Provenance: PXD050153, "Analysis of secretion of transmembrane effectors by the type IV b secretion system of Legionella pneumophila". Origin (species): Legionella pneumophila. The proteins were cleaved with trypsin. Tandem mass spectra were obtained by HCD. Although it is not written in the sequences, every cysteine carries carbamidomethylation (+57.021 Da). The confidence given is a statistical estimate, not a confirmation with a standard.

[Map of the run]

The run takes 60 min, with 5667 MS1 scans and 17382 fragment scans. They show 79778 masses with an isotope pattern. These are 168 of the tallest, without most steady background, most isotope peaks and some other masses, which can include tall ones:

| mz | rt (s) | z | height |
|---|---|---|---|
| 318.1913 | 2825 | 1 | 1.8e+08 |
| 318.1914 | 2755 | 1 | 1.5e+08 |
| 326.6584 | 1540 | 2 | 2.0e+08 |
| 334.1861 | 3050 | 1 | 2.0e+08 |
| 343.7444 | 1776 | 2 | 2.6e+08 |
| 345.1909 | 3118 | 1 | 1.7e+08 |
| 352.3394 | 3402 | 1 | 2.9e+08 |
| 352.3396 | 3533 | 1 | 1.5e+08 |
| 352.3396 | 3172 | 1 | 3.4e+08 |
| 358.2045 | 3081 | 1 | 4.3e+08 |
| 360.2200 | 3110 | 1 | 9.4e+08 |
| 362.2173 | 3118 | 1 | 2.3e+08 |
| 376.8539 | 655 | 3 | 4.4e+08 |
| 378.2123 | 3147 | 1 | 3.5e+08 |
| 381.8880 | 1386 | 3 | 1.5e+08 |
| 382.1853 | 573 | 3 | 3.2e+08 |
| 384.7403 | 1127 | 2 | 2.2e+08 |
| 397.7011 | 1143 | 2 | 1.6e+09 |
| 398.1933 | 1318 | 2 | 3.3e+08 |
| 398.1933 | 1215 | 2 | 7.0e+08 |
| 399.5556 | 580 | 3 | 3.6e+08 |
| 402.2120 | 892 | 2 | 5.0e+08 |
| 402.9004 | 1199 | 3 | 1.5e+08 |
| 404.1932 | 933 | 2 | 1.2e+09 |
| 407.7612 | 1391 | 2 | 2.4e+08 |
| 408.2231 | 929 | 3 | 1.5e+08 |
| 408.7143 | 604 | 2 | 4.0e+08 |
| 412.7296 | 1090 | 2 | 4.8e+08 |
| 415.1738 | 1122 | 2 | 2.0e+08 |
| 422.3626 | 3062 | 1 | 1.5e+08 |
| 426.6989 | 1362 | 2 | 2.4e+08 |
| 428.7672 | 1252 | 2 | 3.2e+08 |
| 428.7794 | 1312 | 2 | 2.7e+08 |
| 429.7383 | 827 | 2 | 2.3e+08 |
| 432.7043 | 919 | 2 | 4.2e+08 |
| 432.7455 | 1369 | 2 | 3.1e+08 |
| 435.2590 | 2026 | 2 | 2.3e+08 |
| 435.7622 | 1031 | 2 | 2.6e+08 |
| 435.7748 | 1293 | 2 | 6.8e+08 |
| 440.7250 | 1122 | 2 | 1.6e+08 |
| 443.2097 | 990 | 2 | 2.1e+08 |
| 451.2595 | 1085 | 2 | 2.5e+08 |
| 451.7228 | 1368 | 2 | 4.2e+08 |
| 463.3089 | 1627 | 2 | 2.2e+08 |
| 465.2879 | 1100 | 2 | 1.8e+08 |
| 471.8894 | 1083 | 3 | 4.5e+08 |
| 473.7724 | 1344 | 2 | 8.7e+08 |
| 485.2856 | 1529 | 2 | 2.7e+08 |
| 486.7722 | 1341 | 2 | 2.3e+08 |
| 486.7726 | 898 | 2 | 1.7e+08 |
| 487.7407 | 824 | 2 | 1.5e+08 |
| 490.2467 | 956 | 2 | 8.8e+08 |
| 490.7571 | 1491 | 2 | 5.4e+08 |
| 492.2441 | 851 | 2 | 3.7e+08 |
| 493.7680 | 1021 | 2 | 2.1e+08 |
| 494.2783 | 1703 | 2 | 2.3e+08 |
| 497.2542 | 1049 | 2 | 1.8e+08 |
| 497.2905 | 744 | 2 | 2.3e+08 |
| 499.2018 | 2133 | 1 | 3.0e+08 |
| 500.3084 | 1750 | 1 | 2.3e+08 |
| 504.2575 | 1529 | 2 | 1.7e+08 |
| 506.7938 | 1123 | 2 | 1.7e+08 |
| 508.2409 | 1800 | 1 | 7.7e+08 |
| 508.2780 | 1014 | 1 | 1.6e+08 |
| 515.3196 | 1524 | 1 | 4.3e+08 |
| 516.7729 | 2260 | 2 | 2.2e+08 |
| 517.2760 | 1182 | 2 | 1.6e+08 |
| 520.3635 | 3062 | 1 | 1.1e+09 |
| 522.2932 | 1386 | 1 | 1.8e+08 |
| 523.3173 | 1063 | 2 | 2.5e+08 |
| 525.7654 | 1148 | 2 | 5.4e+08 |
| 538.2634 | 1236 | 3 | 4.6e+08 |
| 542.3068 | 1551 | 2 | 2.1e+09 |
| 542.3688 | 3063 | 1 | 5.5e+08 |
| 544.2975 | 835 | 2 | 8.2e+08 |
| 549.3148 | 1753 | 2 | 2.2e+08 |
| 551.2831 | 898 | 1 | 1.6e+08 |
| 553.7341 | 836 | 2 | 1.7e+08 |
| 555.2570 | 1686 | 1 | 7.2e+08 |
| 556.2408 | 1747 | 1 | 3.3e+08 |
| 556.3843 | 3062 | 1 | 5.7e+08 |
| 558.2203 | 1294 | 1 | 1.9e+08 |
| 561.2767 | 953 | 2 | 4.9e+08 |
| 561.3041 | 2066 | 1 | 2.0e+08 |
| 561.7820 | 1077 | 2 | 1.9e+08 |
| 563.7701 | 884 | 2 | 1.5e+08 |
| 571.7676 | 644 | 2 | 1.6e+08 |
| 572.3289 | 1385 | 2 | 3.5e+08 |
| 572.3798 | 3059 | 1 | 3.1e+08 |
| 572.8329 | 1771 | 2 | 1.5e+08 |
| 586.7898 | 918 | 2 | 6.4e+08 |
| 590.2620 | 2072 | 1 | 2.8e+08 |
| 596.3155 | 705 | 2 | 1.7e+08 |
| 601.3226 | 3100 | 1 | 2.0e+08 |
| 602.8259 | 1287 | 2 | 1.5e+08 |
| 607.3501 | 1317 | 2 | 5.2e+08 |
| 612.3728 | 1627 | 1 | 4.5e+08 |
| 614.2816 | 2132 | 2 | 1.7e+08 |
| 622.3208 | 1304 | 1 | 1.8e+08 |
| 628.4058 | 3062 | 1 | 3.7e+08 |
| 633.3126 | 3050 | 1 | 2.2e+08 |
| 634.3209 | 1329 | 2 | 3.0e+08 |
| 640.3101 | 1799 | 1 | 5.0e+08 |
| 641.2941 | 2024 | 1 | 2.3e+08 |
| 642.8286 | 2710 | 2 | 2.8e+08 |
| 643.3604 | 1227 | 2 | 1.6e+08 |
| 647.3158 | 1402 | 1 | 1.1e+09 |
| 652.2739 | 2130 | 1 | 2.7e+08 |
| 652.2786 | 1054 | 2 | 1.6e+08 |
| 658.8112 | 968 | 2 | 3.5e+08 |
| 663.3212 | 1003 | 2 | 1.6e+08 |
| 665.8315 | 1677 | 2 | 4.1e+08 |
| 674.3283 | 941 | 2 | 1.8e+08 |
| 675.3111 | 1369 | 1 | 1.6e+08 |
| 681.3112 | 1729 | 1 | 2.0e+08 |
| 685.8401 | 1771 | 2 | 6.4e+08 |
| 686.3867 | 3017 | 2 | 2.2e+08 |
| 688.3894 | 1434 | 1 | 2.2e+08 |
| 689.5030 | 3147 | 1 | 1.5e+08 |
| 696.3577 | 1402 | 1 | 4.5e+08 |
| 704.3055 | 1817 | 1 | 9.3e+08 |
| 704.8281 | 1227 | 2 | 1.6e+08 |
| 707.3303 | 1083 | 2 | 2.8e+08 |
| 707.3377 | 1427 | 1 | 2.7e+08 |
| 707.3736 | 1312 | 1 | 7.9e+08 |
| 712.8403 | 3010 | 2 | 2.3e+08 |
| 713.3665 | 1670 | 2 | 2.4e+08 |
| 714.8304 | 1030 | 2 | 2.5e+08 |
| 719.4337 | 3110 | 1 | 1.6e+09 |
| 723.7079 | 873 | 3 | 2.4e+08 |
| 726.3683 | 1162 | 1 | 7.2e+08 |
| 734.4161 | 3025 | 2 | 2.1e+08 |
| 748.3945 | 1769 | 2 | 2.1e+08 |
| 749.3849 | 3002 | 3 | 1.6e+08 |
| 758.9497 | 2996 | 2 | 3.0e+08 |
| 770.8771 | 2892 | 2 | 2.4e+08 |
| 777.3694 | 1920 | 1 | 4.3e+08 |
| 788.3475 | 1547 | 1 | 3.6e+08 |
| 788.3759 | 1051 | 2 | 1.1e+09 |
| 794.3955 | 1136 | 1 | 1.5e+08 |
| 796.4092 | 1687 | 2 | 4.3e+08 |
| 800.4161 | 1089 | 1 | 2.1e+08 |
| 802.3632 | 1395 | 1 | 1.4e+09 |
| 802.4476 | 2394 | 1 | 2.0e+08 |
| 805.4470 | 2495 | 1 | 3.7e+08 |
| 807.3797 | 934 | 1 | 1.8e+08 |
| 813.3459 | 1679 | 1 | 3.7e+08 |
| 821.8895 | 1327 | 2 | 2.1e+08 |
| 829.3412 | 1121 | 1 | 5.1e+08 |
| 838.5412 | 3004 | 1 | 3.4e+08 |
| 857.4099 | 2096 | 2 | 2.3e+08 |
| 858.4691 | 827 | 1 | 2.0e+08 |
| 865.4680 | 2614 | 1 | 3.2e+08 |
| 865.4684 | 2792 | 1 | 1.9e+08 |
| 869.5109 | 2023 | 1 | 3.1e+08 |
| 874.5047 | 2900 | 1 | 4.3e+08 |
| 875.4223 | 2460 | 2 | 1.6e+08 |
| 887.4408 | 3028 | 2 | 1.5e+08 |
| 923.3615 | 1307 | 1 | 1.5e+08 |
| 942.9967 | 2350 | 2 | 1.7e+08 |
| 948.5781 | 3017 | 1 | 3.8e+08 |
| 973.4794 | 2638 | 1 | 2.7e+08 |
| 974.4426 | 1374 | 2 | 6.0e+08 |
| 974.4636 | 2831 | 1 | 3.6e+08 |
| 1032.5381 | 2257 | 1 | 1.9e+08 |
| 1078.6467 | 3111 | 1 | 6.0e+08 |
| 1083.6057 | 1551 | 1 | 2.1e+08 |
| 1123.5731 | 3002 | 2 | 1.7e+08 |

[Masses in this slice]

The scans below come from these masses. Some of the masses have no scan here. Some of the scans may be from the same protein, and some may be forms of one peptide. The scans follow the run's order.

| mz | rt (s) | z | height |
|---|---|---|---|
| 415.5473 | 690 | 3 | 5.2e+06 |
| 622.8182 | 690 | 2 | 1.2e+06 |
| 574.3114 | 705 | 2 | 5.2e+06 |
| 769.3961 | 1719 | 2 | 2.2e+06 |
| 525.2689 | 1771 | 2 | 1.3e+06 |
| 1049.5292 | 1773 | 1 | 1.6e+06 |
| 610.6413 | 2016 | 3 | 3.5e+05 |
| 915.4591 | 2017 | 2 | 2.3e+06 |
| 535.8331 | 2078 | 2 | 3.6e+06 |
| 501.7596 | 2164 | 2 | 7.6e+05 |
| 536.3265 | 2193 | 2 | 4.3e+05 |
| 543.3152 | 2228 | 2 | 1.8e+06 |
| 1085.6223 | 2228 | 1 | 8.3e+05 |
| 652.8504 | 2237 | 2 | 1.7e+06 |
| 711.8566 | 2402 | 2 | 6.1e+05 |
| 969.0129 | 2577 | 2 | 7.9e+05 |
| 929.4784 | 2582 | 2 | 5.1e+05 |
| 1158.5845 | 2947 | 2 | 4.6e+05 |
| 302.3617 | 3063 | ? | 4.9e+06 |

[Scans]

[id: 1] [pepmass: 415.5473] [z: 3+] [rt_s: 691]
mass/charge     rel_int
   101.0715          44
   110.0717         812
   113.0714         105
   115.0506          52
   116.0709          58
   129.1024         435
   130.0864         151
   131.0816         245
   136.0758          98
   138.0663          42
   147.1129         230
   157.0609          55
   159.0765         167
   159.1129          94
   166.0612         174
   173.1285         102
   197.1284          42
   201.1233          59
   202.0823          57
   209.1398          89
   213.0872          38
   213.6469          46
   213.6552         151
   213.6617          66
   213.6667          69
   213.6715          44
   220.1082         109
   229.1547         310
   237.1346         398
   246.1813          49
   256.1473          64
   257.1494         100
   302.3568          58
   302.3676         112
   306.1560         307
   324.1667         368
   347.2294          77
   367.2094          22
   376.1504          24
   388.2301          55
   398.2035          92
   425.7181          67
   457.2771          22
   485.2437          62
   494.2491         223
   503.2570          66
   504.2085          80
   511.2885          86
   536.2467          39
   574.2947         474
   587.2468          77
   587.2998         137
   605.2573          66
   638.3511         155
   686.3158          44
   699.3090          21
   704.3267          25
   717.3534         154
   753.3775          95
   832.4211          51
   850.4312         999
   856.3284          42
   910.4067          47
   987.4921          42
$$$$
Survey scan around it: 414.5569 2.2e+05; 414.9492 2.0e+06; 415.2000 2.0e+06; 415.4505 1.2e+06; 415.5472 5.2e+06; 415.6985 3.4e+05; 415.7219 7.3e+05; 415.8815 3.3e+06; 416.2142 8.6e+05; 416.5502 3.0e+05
Fragment ions:
y7 850.4312
imm H 110.0717
y1-18 129.1024
internal VH 237.1346
internal SVH 324.1667
y2-17 229.1547
internal SVH-18 306.1560
a2 131.0816
y1 147.1129
y8^2 494.2491
b2 159.0765
y5 638.3511
y1-17 130.0864
y10^2 587.2998
internal TV-28 173.1285
imm Y 136.0758
y6 753.3775
internal VH-28 209.1398
internal PDYQ 504.2085
y3 347.2294
y7^2 425.7181
internal PDYQT 605.2573
y8-18^2 485.2437
internal TV 201.1233
y7-18 832.4211
y2 246.1813
imm Q 101.0715
y8 987.4921
internal PD 213.0872
internal PDYQTV 704.3267
internal PDY 376.1504
y4-18 457.2771
Assignment: ASVHPDYQTVK
Posterior probability: 99%
From: Large ribosomal subunit protein bL31 (rpmE, Q5ZXT1)

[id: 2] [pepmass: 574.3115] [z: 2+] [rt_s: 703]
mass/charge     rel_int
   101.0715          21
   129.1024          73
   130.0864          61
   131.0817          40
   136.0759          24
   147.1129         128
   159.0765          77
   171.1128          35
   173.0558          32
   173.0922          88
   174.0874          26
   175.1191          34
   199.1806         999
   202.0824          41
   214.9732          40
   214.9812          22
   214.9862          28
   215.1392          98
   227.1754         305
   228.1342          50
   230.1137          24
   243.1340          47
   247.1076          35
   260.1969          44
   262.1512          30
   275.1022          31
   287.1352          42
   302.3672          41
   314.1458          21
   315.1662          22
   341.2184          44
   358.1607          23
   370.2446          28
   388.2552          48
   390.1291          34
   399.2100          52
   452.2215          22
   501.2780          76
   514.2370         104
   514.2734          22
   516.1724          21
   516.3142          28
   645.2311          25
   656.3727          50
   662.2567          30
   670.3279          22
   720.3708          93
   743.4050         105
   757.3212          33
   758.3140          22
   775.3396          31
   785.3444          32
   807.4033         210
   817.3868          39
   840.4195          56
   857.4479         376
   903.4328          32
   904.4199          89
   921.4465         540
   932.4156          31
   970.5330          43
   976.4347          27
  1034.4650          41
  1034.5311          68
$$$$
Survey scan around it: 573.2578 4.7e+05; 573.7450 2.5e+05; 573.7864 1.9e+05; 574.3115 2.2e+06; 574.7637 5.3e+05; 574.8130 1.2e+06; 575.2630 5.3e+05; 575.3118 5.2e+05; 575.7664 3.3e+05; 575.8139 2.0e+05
Fragment ions:
a2 199.1806
y8 921.4465
y8-64 857.4479
b2 227.1754
y7 807.4033
y1 147.1129
y7-64 743.4050
y6 720.3708
y8-17 904.4199
y1-18 129.1024
y9 1034.5311
y1-17 130.0864
y6-64 656.3727
internal IN 228.1342
y3 388.2552
y2 260.1969
b3 341.2184
y9-64 970.5330
internal NS 202.0824
y8-18 903.4328
y4 516.3142
y3-18 370.2446
internal NS-28 174.0874
internal INS 315.1662
y8-18^2 452.2215
internal GQQ 314.1458
imm Q 101.0715
Assignment: IINSM[Oxidation]GQQIK
Posterior probability: 99%
From: Acyltransferase (I8Y58_000501, A0AAN5KP49)

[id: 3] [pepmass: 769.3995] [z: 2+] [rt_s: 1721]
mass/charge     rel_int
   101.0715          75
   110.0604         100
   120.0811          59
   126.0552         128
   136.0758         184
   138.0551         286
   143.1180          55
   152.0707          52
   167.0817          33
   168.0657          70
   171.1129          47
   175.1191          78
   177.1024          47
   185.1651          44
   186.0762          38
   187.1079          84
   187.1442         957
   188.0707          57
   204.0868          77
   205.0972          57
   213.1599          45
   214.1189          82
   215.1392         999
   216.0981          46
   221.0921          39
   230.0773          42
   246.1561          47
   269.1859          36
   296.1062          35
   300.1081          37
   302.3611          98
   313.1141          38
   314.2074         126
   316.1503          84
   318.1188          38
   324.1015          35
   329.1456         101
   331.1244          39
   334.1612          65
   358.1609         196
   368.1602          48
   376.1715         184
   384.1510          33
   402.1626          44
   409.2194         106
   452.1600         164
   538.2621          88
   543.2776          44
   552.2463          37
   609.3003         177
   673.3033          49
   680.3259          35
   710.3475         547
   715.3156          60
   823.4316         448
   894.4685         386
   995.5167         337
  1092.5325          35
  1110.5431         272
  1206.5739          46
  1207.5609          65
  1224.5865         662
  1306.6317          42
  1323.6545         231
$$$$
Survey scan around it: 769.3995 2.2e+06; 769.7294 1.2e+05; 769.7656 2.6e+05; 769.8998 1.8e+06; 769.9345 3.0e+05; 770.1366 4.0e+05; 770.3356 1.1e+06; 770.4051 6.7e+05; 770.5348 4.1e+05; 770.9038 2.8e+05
Fragment ions:
b2 215.1392
a2 187.1442
y11 1224.5865
y6 710.3475
y7 823.4316
y8 894.4685
y9 995.5167
y10 1110.5431
y12 1323.6545
imm Y 136.0758
y5 609.3003
b3 314.2074
y3 409.2194
internal VND 329.1456
y4 538.2621
internal VN 214.1189
y1 175.1191
y11-17 1207.5609
y2 246.1561
y11-18 1206.5739
internal LV 213.1599
internal NDTA 402.1626
b5 543.2776
internal LV-28 185.1651
internal ND 230.0773
y12-17 1306.6317
internal NDT 331.1244
internal NDT-18 313.1141
y10-18 1092.5325
Assignment: TLVNDTAITAEYAR
Posterior probability: 99%
From: Protoporphyrinogen oxidase (O6C86_00045, A0AAP3HAC0)

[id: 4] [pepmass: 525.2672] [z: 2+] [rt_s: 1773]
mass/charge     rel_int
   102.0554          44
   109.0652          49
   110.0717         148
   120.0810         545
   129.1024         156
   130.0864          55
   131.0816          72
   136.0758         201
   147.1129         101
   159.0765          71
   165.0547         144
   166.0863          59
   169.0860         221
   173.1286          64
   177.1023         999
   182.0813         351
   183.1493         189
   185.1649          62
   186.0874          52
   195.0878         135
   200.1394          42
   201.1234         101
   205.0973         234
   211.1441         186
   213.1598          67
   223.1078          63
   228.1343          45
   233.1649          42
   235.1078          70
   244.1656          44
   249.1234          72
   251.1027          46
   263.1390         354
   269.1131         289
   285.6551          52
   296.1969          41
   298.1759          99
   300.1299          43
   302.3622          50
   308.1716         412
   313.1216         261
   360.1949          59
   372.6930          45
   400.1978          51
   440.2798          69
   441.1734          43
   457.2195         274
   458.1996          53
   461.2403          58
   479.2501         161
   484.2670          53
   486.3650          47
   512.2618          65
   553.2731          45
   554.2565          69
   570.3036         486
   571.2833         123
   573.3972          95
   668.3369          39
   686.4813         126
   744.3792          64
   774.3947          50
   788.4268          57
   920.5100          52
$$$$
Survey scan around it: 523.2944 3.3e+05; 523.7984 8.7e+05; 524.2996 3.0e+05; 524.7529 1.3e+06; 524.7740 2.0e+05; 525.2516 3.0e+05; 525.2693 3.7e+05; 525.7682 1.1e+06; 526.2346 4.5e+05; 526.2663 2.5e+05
Fragment ions:
y1 182.0813
y2 269.1131
imm Y 136.0758
y4 479.2501
b6 571.2833
a2 131.0816
b2 159.0765
b6-17 554.2565
y4-18 461.2403
b5 458.1996
y2-18 251.1027
b6-18 553.2731
b5-17 441.1734
b7 668.3369
Assignment: SAGQNIPLSY
Posterior probability: 99%
From: ABC transporter substrate-binding protein (JBJ86_11130, A0AAN5PKB6)

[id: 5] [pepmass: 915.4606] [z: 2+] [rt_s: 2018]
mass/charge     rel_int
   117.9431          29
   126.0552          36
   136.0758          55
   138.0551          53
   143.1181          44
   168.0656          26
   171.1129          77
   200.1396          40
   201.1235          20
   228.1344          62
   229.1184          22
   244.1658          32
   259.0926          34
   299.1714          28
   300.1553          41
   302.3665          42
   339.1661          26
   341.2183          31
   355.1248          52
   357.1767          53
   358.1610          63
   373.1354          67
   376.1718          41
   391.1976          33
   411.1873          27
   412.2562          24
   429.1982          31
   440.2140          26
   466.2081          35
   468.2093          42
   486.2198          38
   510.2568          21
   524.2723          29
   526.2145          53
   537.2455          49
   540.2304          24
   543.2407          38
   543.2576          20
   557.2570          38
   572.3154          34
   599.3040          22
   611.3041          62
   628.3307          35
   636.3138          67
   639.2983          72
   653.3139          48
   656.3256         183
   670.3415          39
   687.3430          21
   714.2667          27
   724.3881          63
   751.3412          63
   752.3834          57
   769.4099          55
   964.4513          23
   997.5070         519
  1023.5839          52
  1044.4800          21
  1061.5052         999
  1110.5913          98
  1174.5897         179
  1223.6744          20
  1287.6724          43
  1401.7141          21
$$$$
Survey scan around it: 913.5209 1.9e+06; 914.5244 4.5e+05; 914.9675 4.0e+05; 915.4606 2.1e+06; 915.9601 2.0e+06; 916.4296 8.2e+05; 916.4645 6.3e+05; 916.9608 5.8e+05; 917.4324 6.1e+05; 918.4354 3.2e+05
Fragment ions:
y10 1061.5052
y10-64 997.5070
b6 656.3256
y11 1174.5897
y11-64 1110.5913
b2 171.1129
b6-17 639.2983
internal EEN 373.1354
y6 636.3138
internal VEE 358.1610
y7 751.3412
internal NL 228.1344
b7-17 752.3834
b7 769.4099
b5-17 526.2145
internal ENL 357.1767
internal EEN-18 355.1248
y5 537.2455
a2 143.1181
y12 1287.6724
b3 300.1553
internal NL-28 200.1396
b5 543.2407
internal EENL 486.2198
y4 466.2081
a6 628.3307
internal EE 259.0926
y6-64 572.3154
b4 429.1982
internal NLL 341.2183
b4-18 411.1873
internal ENL-18 339.1661
y9 964.4513
internal VE 229.1184
y7-64 687.3430
y13 1401.7141
y10-17 1044.4800
y12-64 1223.6744
internal VE-28 201.1235
Assignment: AVEENLLPNVDVAGM[Oxidation]SR
Posterior probability: 99%
From: ABC transporter substrate-binding protein (JBJ86_11130, A0AAN5PKB6)

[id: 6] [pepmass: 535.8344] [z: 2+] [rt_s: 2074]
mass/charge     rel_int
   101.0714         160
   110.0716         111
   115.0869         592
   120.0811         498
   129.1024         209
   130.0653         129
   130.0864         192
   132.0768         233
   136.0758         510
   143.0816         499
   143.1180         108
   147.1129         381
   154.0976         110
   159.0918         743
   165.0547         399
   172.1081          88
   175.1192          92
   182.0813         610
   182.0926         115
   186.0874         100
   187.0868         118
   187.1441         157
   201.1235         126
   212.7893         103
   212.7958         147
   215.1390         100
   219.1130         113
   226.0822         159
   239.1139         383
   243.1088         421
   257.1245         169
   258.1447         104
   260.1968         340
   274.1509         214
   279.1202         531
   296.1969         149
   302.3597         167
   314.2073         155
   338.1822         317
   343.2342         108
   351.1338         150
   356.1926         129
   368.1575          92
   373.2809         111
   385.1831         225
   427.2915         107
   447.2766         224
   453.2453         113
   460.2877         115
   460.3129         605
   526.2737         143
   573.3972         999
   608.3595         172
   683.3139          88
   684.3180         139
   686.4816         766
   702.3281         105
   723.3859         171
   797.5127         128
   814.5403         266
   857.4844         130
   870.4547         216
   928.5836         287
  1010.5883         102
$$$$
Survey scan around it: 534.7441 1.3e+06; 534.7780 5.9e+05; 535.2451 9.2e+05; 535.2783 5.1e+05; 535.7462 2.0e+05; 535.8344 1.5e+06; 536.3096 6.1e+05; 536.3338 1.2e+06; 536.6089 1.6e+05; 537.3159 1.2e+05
Fragment ions:
y5 573.3972
y6 686.4816
y4 460.3129
a2 115.0869
b2 143.0816
b3-18 239.1139
y1 147.1129
y2 260.1968
y8 928.5836
y7 814.5403
b4 385.1831
y1-18 129.1024
y1-17 130.0864
b3 257.1245
imm Q 101.0714
internal IIS 314.2073
internal IIS-18 296.1969
internal NQI 356.1926
y7-17 797.5127
y3 373.2809
internal IISI 427.2915
b4-17 368.1575
Assignment: AANQIISILK
Posterior probability: 99%
From: ABC transporter substrate-binding protein (JBJ86_11130, A0AAN5PKB6)

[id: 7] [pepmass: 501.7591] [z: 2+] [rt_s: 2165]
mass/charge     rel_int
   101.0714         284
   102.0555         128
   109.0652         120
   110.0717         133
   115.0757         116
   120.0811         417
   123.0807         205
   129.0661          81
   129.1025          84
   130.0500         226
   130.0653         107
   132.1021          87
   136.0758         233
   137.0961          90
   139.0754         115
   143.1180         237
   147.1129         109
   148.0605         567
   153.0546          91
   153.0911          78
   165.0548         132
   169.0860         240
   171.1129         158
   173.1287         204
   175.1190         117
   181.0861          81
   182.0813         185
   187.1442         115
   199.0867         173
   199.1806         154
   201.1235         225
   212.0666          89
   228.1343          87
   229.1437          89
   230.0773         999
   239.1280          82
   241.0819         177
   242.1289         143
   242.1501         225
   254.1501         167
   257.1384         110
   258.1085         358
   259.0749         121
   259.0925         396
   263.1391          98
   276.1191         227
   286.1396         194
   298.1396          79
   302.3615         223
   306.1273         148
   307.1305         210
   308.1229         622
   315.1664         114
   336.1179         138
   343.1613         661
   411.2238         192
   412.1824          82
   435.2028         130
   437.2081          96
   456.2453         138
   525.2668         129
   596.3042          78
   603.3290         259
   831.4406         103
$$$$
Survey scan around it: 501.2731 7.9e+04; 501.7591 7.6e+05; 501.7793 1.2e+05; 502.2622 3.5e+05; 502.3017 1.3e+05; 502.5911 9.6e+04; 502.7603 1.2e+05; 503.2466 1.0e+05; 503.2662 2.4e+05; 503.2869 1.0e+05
Fragment ions:
b2 230.0773
b3 343.1613
y1 148.0605
y2-17 259.0925
y2-18 258.1085
imm Q 101.0714
y2 276.1191
y1-18 130.0500
b4 456.2453
imm E 102.0555
a3 315.1664
b2-18 212.0666
b6-18 596.3042
Assignment: DNLIASLQE
Posterior probability: 85%
Other candidates: none of these (15%)
From: Acyltransferase (I8Y58_000501, A0AAN5KP49)

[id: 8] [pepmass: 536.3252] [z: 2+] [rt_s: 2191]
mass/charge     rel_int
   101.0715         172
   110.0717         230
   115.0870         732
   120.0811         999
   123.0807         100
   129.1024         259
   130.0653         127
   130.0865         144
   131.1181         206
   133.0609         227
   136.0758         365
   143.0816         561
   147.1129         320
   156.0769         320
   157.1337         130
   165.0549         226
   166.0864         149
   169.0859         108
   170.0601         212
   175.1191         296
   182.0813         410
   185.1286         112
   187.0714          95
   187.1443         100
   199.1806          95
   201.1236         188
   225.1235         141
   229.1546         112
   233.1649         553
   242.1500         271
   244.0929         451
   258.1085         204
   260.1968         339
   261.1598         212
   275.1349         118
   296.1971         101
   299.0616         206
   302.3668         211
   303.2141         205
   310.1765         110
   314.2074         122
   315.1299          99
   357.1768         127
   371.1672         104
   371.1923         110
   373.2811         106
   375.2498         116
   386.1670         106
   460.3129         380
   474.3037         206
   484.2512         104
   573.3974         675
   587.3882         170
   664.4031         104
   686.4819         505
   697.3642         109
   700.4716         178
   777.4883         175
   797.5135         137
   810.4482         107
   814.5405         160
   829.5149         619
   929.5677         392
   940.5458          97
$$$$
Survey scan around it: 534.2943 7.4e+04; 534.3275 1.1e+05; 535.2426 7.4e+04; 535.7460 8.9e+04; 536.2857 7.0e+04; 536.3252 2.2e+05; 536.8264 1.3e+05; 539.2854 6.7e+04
Relative to scan 6, this peptide measures about 0.98 Da heavier. Shared peaks include scan 6's b2, y1, y2, y3, y4, y5, y6 and y7. Shifted by that mass: scan 6's b3 to 258.1085, b4 to 386.1670, y8 to 929.5677.
Fragment ions:
a2 115.0870
y5 573.3974
b2 143.0816
y6 686.4819
y8 929.5677
y4 460.3129
y2 260.1968
y1 147.1129
y1-18 129.1024
b3 258.1085
imm Q 101.0715
y7 814.5405
y1-17 130.0865
y7-17 797.5135
internal N[Deamidated]QI 357.1768
internal IIS 314.2074
y3 373.2811
b4 386.1670
internal IIS-18 296.1971
internal AN[Deamidated]Q 315.1299
Assignment: AAN[Deamidated]QIISILK
Posterior probability: 99%
From: ABC transporter substrate-binding protein (JBJ86_11130, A0AAN5PKB6)

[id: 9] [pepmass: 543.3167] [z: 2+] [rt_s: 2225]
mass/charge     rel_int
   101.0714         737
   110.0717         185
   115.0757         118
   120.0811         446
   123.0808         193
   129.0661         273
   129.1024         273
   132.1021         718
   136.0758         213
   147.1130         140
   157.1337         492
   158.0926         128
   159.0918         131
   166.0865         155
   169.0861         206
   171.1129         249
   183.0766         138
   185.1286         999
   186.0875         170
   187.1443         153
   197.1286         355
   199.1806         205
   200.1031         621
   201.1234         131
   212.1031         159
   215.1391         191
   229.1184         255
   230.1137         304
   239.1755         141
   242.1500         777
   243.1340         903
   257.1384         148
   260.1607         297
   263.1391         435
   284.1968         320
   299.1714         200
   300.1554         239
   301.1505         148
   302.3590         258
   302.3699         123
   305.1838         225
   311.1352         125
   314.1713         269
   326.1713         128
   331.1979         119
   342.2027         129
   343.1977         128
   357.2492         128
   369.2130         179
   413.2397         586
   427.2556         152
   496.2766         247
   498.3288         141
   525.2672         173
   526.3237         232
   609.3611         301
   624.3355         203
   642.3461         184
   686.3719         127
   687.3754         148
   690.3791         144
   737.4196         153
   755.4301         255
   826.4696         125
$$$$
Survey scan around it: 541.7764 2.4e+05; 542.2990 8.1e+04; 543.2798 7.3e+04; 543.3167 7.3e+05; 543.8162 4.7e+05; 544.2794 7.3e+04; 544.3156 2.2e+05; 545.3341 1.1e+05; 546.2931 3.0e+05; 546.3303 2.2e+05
Fragment ions:
b2 185.1286
y2-17 243.1340
y2-18 242.1500
imm Q 101.0714
y1 132.1021
b4 413.2397
a2 157.1337
b3 284.1968
b6-18 609.3611
y2 260.1607
y3-17 314.1713
b7 755.4301
internal AVE 300.1554
b5 526.3237
b7-18 737.4196
internal TQA 301.1505
a5 498.3288
internal VEL 342.2027
internal LTQ 343.1977
b8 826.4696
y3 331.1979
Assignment: IAVELTQAQL
Posterior probability: 99%
From: Protoporphyrinogen oxidase (O6C86_00045, A0AAP3HAC0)

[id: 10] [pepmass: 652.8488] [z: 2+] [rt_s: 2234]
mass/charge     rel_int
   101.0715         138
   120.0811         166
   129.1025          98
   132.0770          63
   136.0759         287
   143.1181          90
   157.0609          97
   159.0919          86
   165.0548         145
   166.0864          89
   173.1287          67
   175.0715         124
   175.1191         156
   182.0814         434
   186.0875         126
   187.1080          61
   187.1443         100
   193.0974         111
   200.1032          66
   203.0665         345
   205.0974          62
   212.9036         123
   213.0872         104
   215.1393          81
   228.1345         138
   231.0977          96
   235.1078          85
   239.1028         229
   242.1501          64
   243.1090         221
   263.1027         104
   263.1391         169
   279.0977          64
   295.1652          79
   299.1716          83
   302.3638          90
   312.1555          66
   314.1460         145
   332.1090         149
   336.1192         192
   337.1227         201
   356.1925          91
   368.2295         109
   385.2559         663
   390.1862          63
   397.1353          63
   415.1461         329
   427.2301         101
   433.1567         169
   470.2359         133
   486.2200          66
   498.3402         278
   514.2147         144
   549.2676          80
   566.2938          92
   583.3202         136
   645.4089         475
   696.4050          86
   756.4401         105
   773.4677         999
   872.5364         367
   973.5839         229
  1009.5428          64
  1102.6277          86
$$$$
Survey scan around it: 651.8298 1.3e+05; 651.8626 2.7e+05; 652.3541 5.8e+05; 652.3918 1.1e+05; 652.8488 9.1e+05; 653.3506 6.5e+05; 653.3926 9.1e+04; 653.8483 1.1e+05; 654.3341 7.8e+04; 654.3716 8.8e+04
Fragment ions:
y6 773.4677
y3 385.2559
y5 645.4089
y7 872.5364
b2 203.0665
b4-18 415.1461
y4 498.3402
y8 973.5839
b4 433.1567
imm F 120.0811
y1 175.1191
b3 332.1090
b5-18 514.2147
imm Q 101.0715
internal VQ 228.1345
a2 175.0715
y3-17 368.2295
y6-17 756.4401
internal ET-18 213.0872
internal ET 231.0977
y9 1102.6277
Assignment: SDETVQFLPLR
Posterior probability: 99%
From: ABC transporter substrate-binding protein (JBJ86_11130, A0AAN5PKB6)

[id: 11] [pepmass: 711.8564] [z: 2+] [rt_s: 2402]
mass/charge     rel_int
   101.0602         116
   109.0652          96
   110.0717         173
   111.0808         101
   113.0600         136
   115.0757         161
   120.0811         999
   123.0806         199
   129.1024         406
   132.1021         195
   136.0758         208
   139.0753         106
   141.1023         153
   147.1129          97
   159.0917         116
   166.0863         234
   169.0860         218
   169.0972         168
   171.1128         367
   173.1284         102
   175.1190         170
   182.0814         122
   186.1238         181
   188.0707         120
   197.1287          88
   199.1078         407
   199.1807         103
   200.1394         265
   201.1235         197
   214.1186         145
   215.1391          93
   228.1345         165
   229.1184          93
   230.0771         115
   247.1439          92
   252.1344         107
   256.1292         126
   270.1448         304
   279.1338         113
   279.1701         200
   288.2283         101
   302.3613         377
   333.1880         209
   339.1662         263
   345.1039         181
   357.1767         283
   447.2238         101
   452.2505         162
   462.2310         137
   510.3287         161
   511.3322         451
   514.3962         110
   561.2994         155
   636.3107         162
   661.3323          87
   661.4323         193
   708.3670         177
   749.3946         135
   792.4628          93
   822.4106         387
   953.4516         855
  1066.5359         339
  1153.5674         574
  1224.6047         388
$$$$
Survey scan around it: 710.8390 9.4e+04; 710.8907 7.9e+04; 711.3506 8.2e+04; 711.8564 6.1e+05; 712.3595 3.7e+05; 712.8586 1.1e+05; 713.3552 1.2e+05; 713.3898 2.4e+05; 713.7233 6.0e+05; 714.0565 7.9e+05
Fragment ions:
imm F 120.0811
y8 953.4516
y10 1153.5674
b2 199.1078
y11 1224.6047
y7 822.4106
a2 171.1128
y9 1066.5359
b3 270.1448
b4 357.1767
b4-18 339.1662
y3 333.1880
internal SI 201.1235
y6 708.3670
y1 175.1190
internal PA 169.0972
b5-18 452.2505
y5 561.2994
internal PA-28 141.1023
y4 462.2310
internal PAS 256.1292
b3-18 252.1344
internal SI-28 173.1284
internal VE 229.1184
internal FV 247.1439
y12^2 661.3323
Assignment: TPASIMNFVEGTR
Posterior probability: 99%
From: Acyltransferase (I8Y58_000501, A0AAN5KP49)

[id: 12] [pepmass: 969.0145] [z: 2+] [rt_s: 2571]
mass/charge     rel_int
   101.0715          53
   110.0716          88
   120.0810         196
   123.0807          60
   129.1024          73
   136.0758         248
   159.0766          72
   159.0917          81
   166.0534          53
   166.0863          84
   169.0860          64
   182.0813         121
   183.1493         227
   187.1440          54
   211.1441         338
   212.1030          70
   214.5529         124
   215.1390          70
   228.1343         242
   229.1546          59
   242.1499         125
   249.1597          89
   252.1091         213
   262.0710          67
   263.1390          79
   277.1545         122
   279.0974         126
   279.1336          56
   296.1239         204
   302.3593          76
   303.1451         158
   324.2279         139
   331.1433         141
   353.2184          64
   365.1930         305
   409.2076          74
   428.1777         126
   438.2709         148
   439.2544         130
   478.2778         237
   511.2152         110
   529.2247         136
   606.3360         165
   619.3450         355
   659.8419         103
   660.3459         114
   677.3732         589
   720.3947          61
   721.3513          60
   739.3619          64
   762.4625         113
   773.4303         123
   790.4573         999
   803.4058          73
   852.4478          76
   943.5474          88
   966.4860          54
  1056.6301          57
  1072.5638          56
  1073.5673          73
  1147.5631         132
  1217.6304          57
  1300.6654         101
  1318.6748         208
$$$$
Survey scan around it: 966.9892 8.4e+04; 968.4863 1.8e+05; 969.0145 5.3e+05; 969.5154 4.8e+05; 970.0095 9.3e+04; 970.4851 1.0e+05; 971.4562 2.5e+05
Fragment ions:
b7 790.4573
b6 677.3732
y5 619.3450
internal LP 211.1441
b3 365.1930
imm Y 136.0758
internal LN 228.1343
b4 478.2778
internal LP-28 183.1493
b2 252.1091
b12 1318.6748
y2 296.1239
b5 606.3360
internal PLLN 438.2709
internal PLL 324.2279
internal PNTDT 529.2247
y10 1147.5631
y2-17 279.0974
internal PNTD 428.1777
internal IQ 242.1499
b7-17 773.4303
y1 182.0813
b6-17 660.3459
a7 762.4625
b12^2 659.8419
b12-18 1300.6654
imm H 110.0716
y3 409.2076
internal PN 212.1030
y6 720.3947
b11 1217.6304
imm Q 101.0715
Assignment: NHLIQALPNTDTPLLNY
Posterior probability: 99%
From: Protoporphyrinogen oxidase (O6C86_00045, A0AAP3HAC0)

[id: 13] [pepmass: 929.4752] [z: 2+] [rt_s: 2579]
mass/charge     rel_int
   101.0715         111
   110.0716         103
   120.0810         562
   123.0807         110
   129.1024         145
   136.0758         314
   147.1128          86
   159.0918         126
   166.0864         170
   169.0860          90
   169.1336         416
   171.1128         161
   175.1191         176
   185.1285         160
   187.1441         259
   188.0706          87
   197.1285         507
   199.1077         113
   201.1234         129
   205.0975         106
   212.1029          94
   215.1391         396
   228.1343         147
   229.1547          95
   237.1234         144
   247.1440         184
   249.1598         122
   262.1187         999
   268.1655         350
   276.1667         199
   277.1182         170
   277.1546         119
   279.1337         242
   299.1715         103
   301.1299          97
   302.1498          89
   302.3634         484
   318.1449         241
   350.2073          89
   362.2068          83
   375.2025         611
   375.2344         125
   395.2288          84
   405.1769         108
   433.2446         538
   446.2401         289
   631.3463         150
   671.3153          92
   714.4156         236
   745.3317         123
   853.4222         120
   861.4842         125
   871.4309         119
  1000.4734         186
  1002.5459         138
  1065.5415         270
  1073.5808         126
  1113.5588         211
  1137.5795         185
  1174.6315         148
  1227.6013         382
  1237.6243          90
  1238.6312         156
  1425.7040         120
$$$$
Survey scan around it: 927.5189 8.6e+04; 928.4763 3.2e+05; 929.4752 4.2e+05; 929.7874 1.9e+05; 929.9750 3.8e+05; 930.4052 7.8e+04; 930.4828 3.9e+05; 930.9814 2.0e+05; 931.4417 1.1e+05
Fragment ions:
imm F 120.0810
y4 433.2446
b10 1227.6013
internal PVA 268.1655
imm Y 136.0758
b9 1113.5588
b8 1000.4734
y1 166.0864
y6 631.3463
y2 237.1234
b7-18 853.4222
b12 1425.7040
b7 871.4309
imm Q 101.0715
imm H 110.0716
b2 301.1299
b5 671.3153
internal PTPV 395.2288
Assignment: HYLEQSIELNPTPVAF
Posterior probability: 99%
From: Protoporphyrinogen oxidase (O6C86_00045, A0AAP3HAC0)

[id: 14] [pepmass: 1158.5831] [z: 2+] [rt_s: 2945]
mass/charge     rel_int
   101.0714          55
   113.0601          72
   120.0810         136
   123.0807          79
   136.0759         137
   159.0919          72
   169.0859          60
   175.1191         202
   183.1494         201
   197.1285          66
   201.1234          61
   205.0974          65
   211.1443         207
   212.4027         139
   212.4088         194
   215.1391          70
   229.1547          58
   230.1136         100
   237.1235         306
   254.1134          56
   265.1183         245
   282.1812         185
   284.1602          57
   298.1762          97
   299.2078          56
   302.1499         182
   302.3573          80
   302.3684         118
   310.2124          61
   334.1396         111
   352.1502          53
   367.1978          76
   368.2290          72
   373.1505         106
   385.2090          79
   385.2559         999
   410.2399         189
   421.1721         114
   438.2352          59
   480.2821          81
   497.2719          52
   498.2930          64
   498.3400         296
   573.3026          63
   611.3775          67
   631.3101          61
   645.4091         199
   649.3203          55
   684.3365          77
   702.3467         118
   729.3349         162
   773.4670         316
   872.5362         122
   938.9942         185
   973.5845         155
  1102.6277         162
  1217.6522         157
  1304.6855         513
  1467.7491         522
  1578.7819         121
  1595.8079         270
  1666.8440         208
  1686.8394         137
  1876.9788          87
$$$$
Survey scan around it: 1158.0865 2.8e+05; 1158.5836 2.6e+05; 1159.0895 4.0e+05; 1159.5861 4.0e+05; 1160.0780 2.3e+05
Fragment ions:
y3 385.2559
y12 1467.7491
y11 1304.6855
y6 773.4670
a2 237.1235
y4 498.3400
y13 1595.8079
b2 265.1183
y14 1666.8440
internal PL 211.1443
y1 175.1191
internal PL-28 183.1494
y5 645.4091
internal PLAQ 410.2399
internal PLA 282.1812
y16^2 938.9942
y9 1102.6277
y10 1217.6522
y8 973.5845
imm Y 136.0759
imm F 120.0810
y7 872.5362
y13-17 1578.7819
b7-18 702.3467
b4-18 421.1721
b3-18 334.1396
internal SPL 298.1762
y16 1876.9788
internal SSPL 385.2090
y3-17 368.2290
internal PLAQY 573.3026
internal TV 201.1234
b6-18 631.3101
imm Q 101.0714
b6 649.3203
b3 352.1502
Assignment: TYSSPLAQYSDETVQFLPLR as its M+1 isotope
Posterior probability: 99%
From: ABC transporter substrate-binding protein (JBJ86_11130, A0AAN5PKB6)

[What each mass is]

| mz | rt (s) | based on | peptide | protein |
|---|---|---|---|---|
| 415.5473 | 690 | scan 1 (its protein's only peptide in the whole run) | ASVHPDYQTVK | rpmE (rests on one peptide) |
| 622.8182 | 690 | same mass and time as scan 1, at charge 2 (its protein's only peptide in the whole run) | ASVHPDYQTVK | rpmE (rests on one peptide) |
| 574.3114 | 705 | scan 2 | IINSM[Oxidation]GQQIK | Acyltransferase (A0AAN5KP49) |
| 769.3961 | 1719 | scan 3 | TLVNDTAITAEYAR | Protoporphyrinogen oxidase (A0AAP3HAC0) |
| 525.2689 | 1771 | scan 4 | SAGQNIPLSY | ABC transporter substrate-binding protein (A0AAN5PKB6) |
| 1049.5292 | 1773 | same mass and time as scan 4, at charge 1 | SAGQNIPLSY | ABC transporter substrate-binding protein (A0AAN5PKB6) |
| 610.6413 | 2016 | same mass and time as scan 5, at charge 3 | AVEENLLPNVDVAGM[Oxidation]SR | ABC transporter substrate-binding protein (A0AAN5PKB6) |
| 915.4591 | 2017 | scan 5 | AVEENLLPNVDVAGM[Oxidation]SR | ABC transporter substrate-binding protein (A0AAN5PKB6) |
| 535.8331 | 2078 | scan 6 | AANQIISILK | ABC transporter substrate-binding protein (A0AAN5PKB6) |
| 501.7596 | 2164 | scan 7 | DNLIASLQE | Acyltransferase (A0AAN5KP49) |
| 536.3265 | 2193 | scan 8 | AAN[Deamidated]QIISILK | ABC transporter substrate-binding protein (A0AAN5PKB6) |
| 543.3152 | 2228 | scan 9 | IAVELTQAQL | Protoporphyrinogen oxidase (A0AAP3HAC0) |
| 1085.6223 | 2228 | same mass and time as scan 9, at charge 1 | IAVELTQAQL | Protoporphyrinogen oxidase (A0AAP3HAC0) |
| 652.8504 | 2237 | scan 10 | SDETVQFLPLR | ABC transporter substrate-binding protein (A0AAN5PKB6) |
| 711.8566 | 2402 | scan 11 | TPASIMNFVEGTR | Acyltransferase (A0AAN5KP49) |
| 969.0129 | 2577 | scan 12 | NHLIQALPNTDTPLLNY | Protoporphyrinogen oxidase (A0AAP3HAC0) |
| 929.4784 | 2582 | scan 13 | HYLEQSIELNPTPVAF | Protoporphyrinogen oxidase (A0AAP3HAC0) |
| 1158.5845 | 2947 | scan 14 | TYSSPLAQYSDETVQFLPLR as its M+1 isotope | ABC transporter substrate-binding protein (A0AAN5PKB6) |
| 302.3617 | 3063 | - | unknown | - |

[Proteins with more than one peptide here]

- Scans 2, 7 and 11: 3 peptides of Acyltransferase (I8Y58_000501, A0AAN5KP49). These scans cover residues 174-186, 213-222 and 289-297 of its 297 residues.
- Scans 3, 9, 12 and 13: 4 peptides of Protoporphyrinogen oxidase (O6C86_00045, A0AAP3HAC0). These scans cover residues 105-121, 153-162, 258-271 and 347-362 of its 395 residues.
- Scans 4, 5, 6, 8, 10 and 14: 5 peptides of ABC transporter substrate-binding protein (JBJ86_11130, A0AAN5PKB6). These scans cover residues 32-41, 57-73, 103-122 and 139-148 of its 202 residues.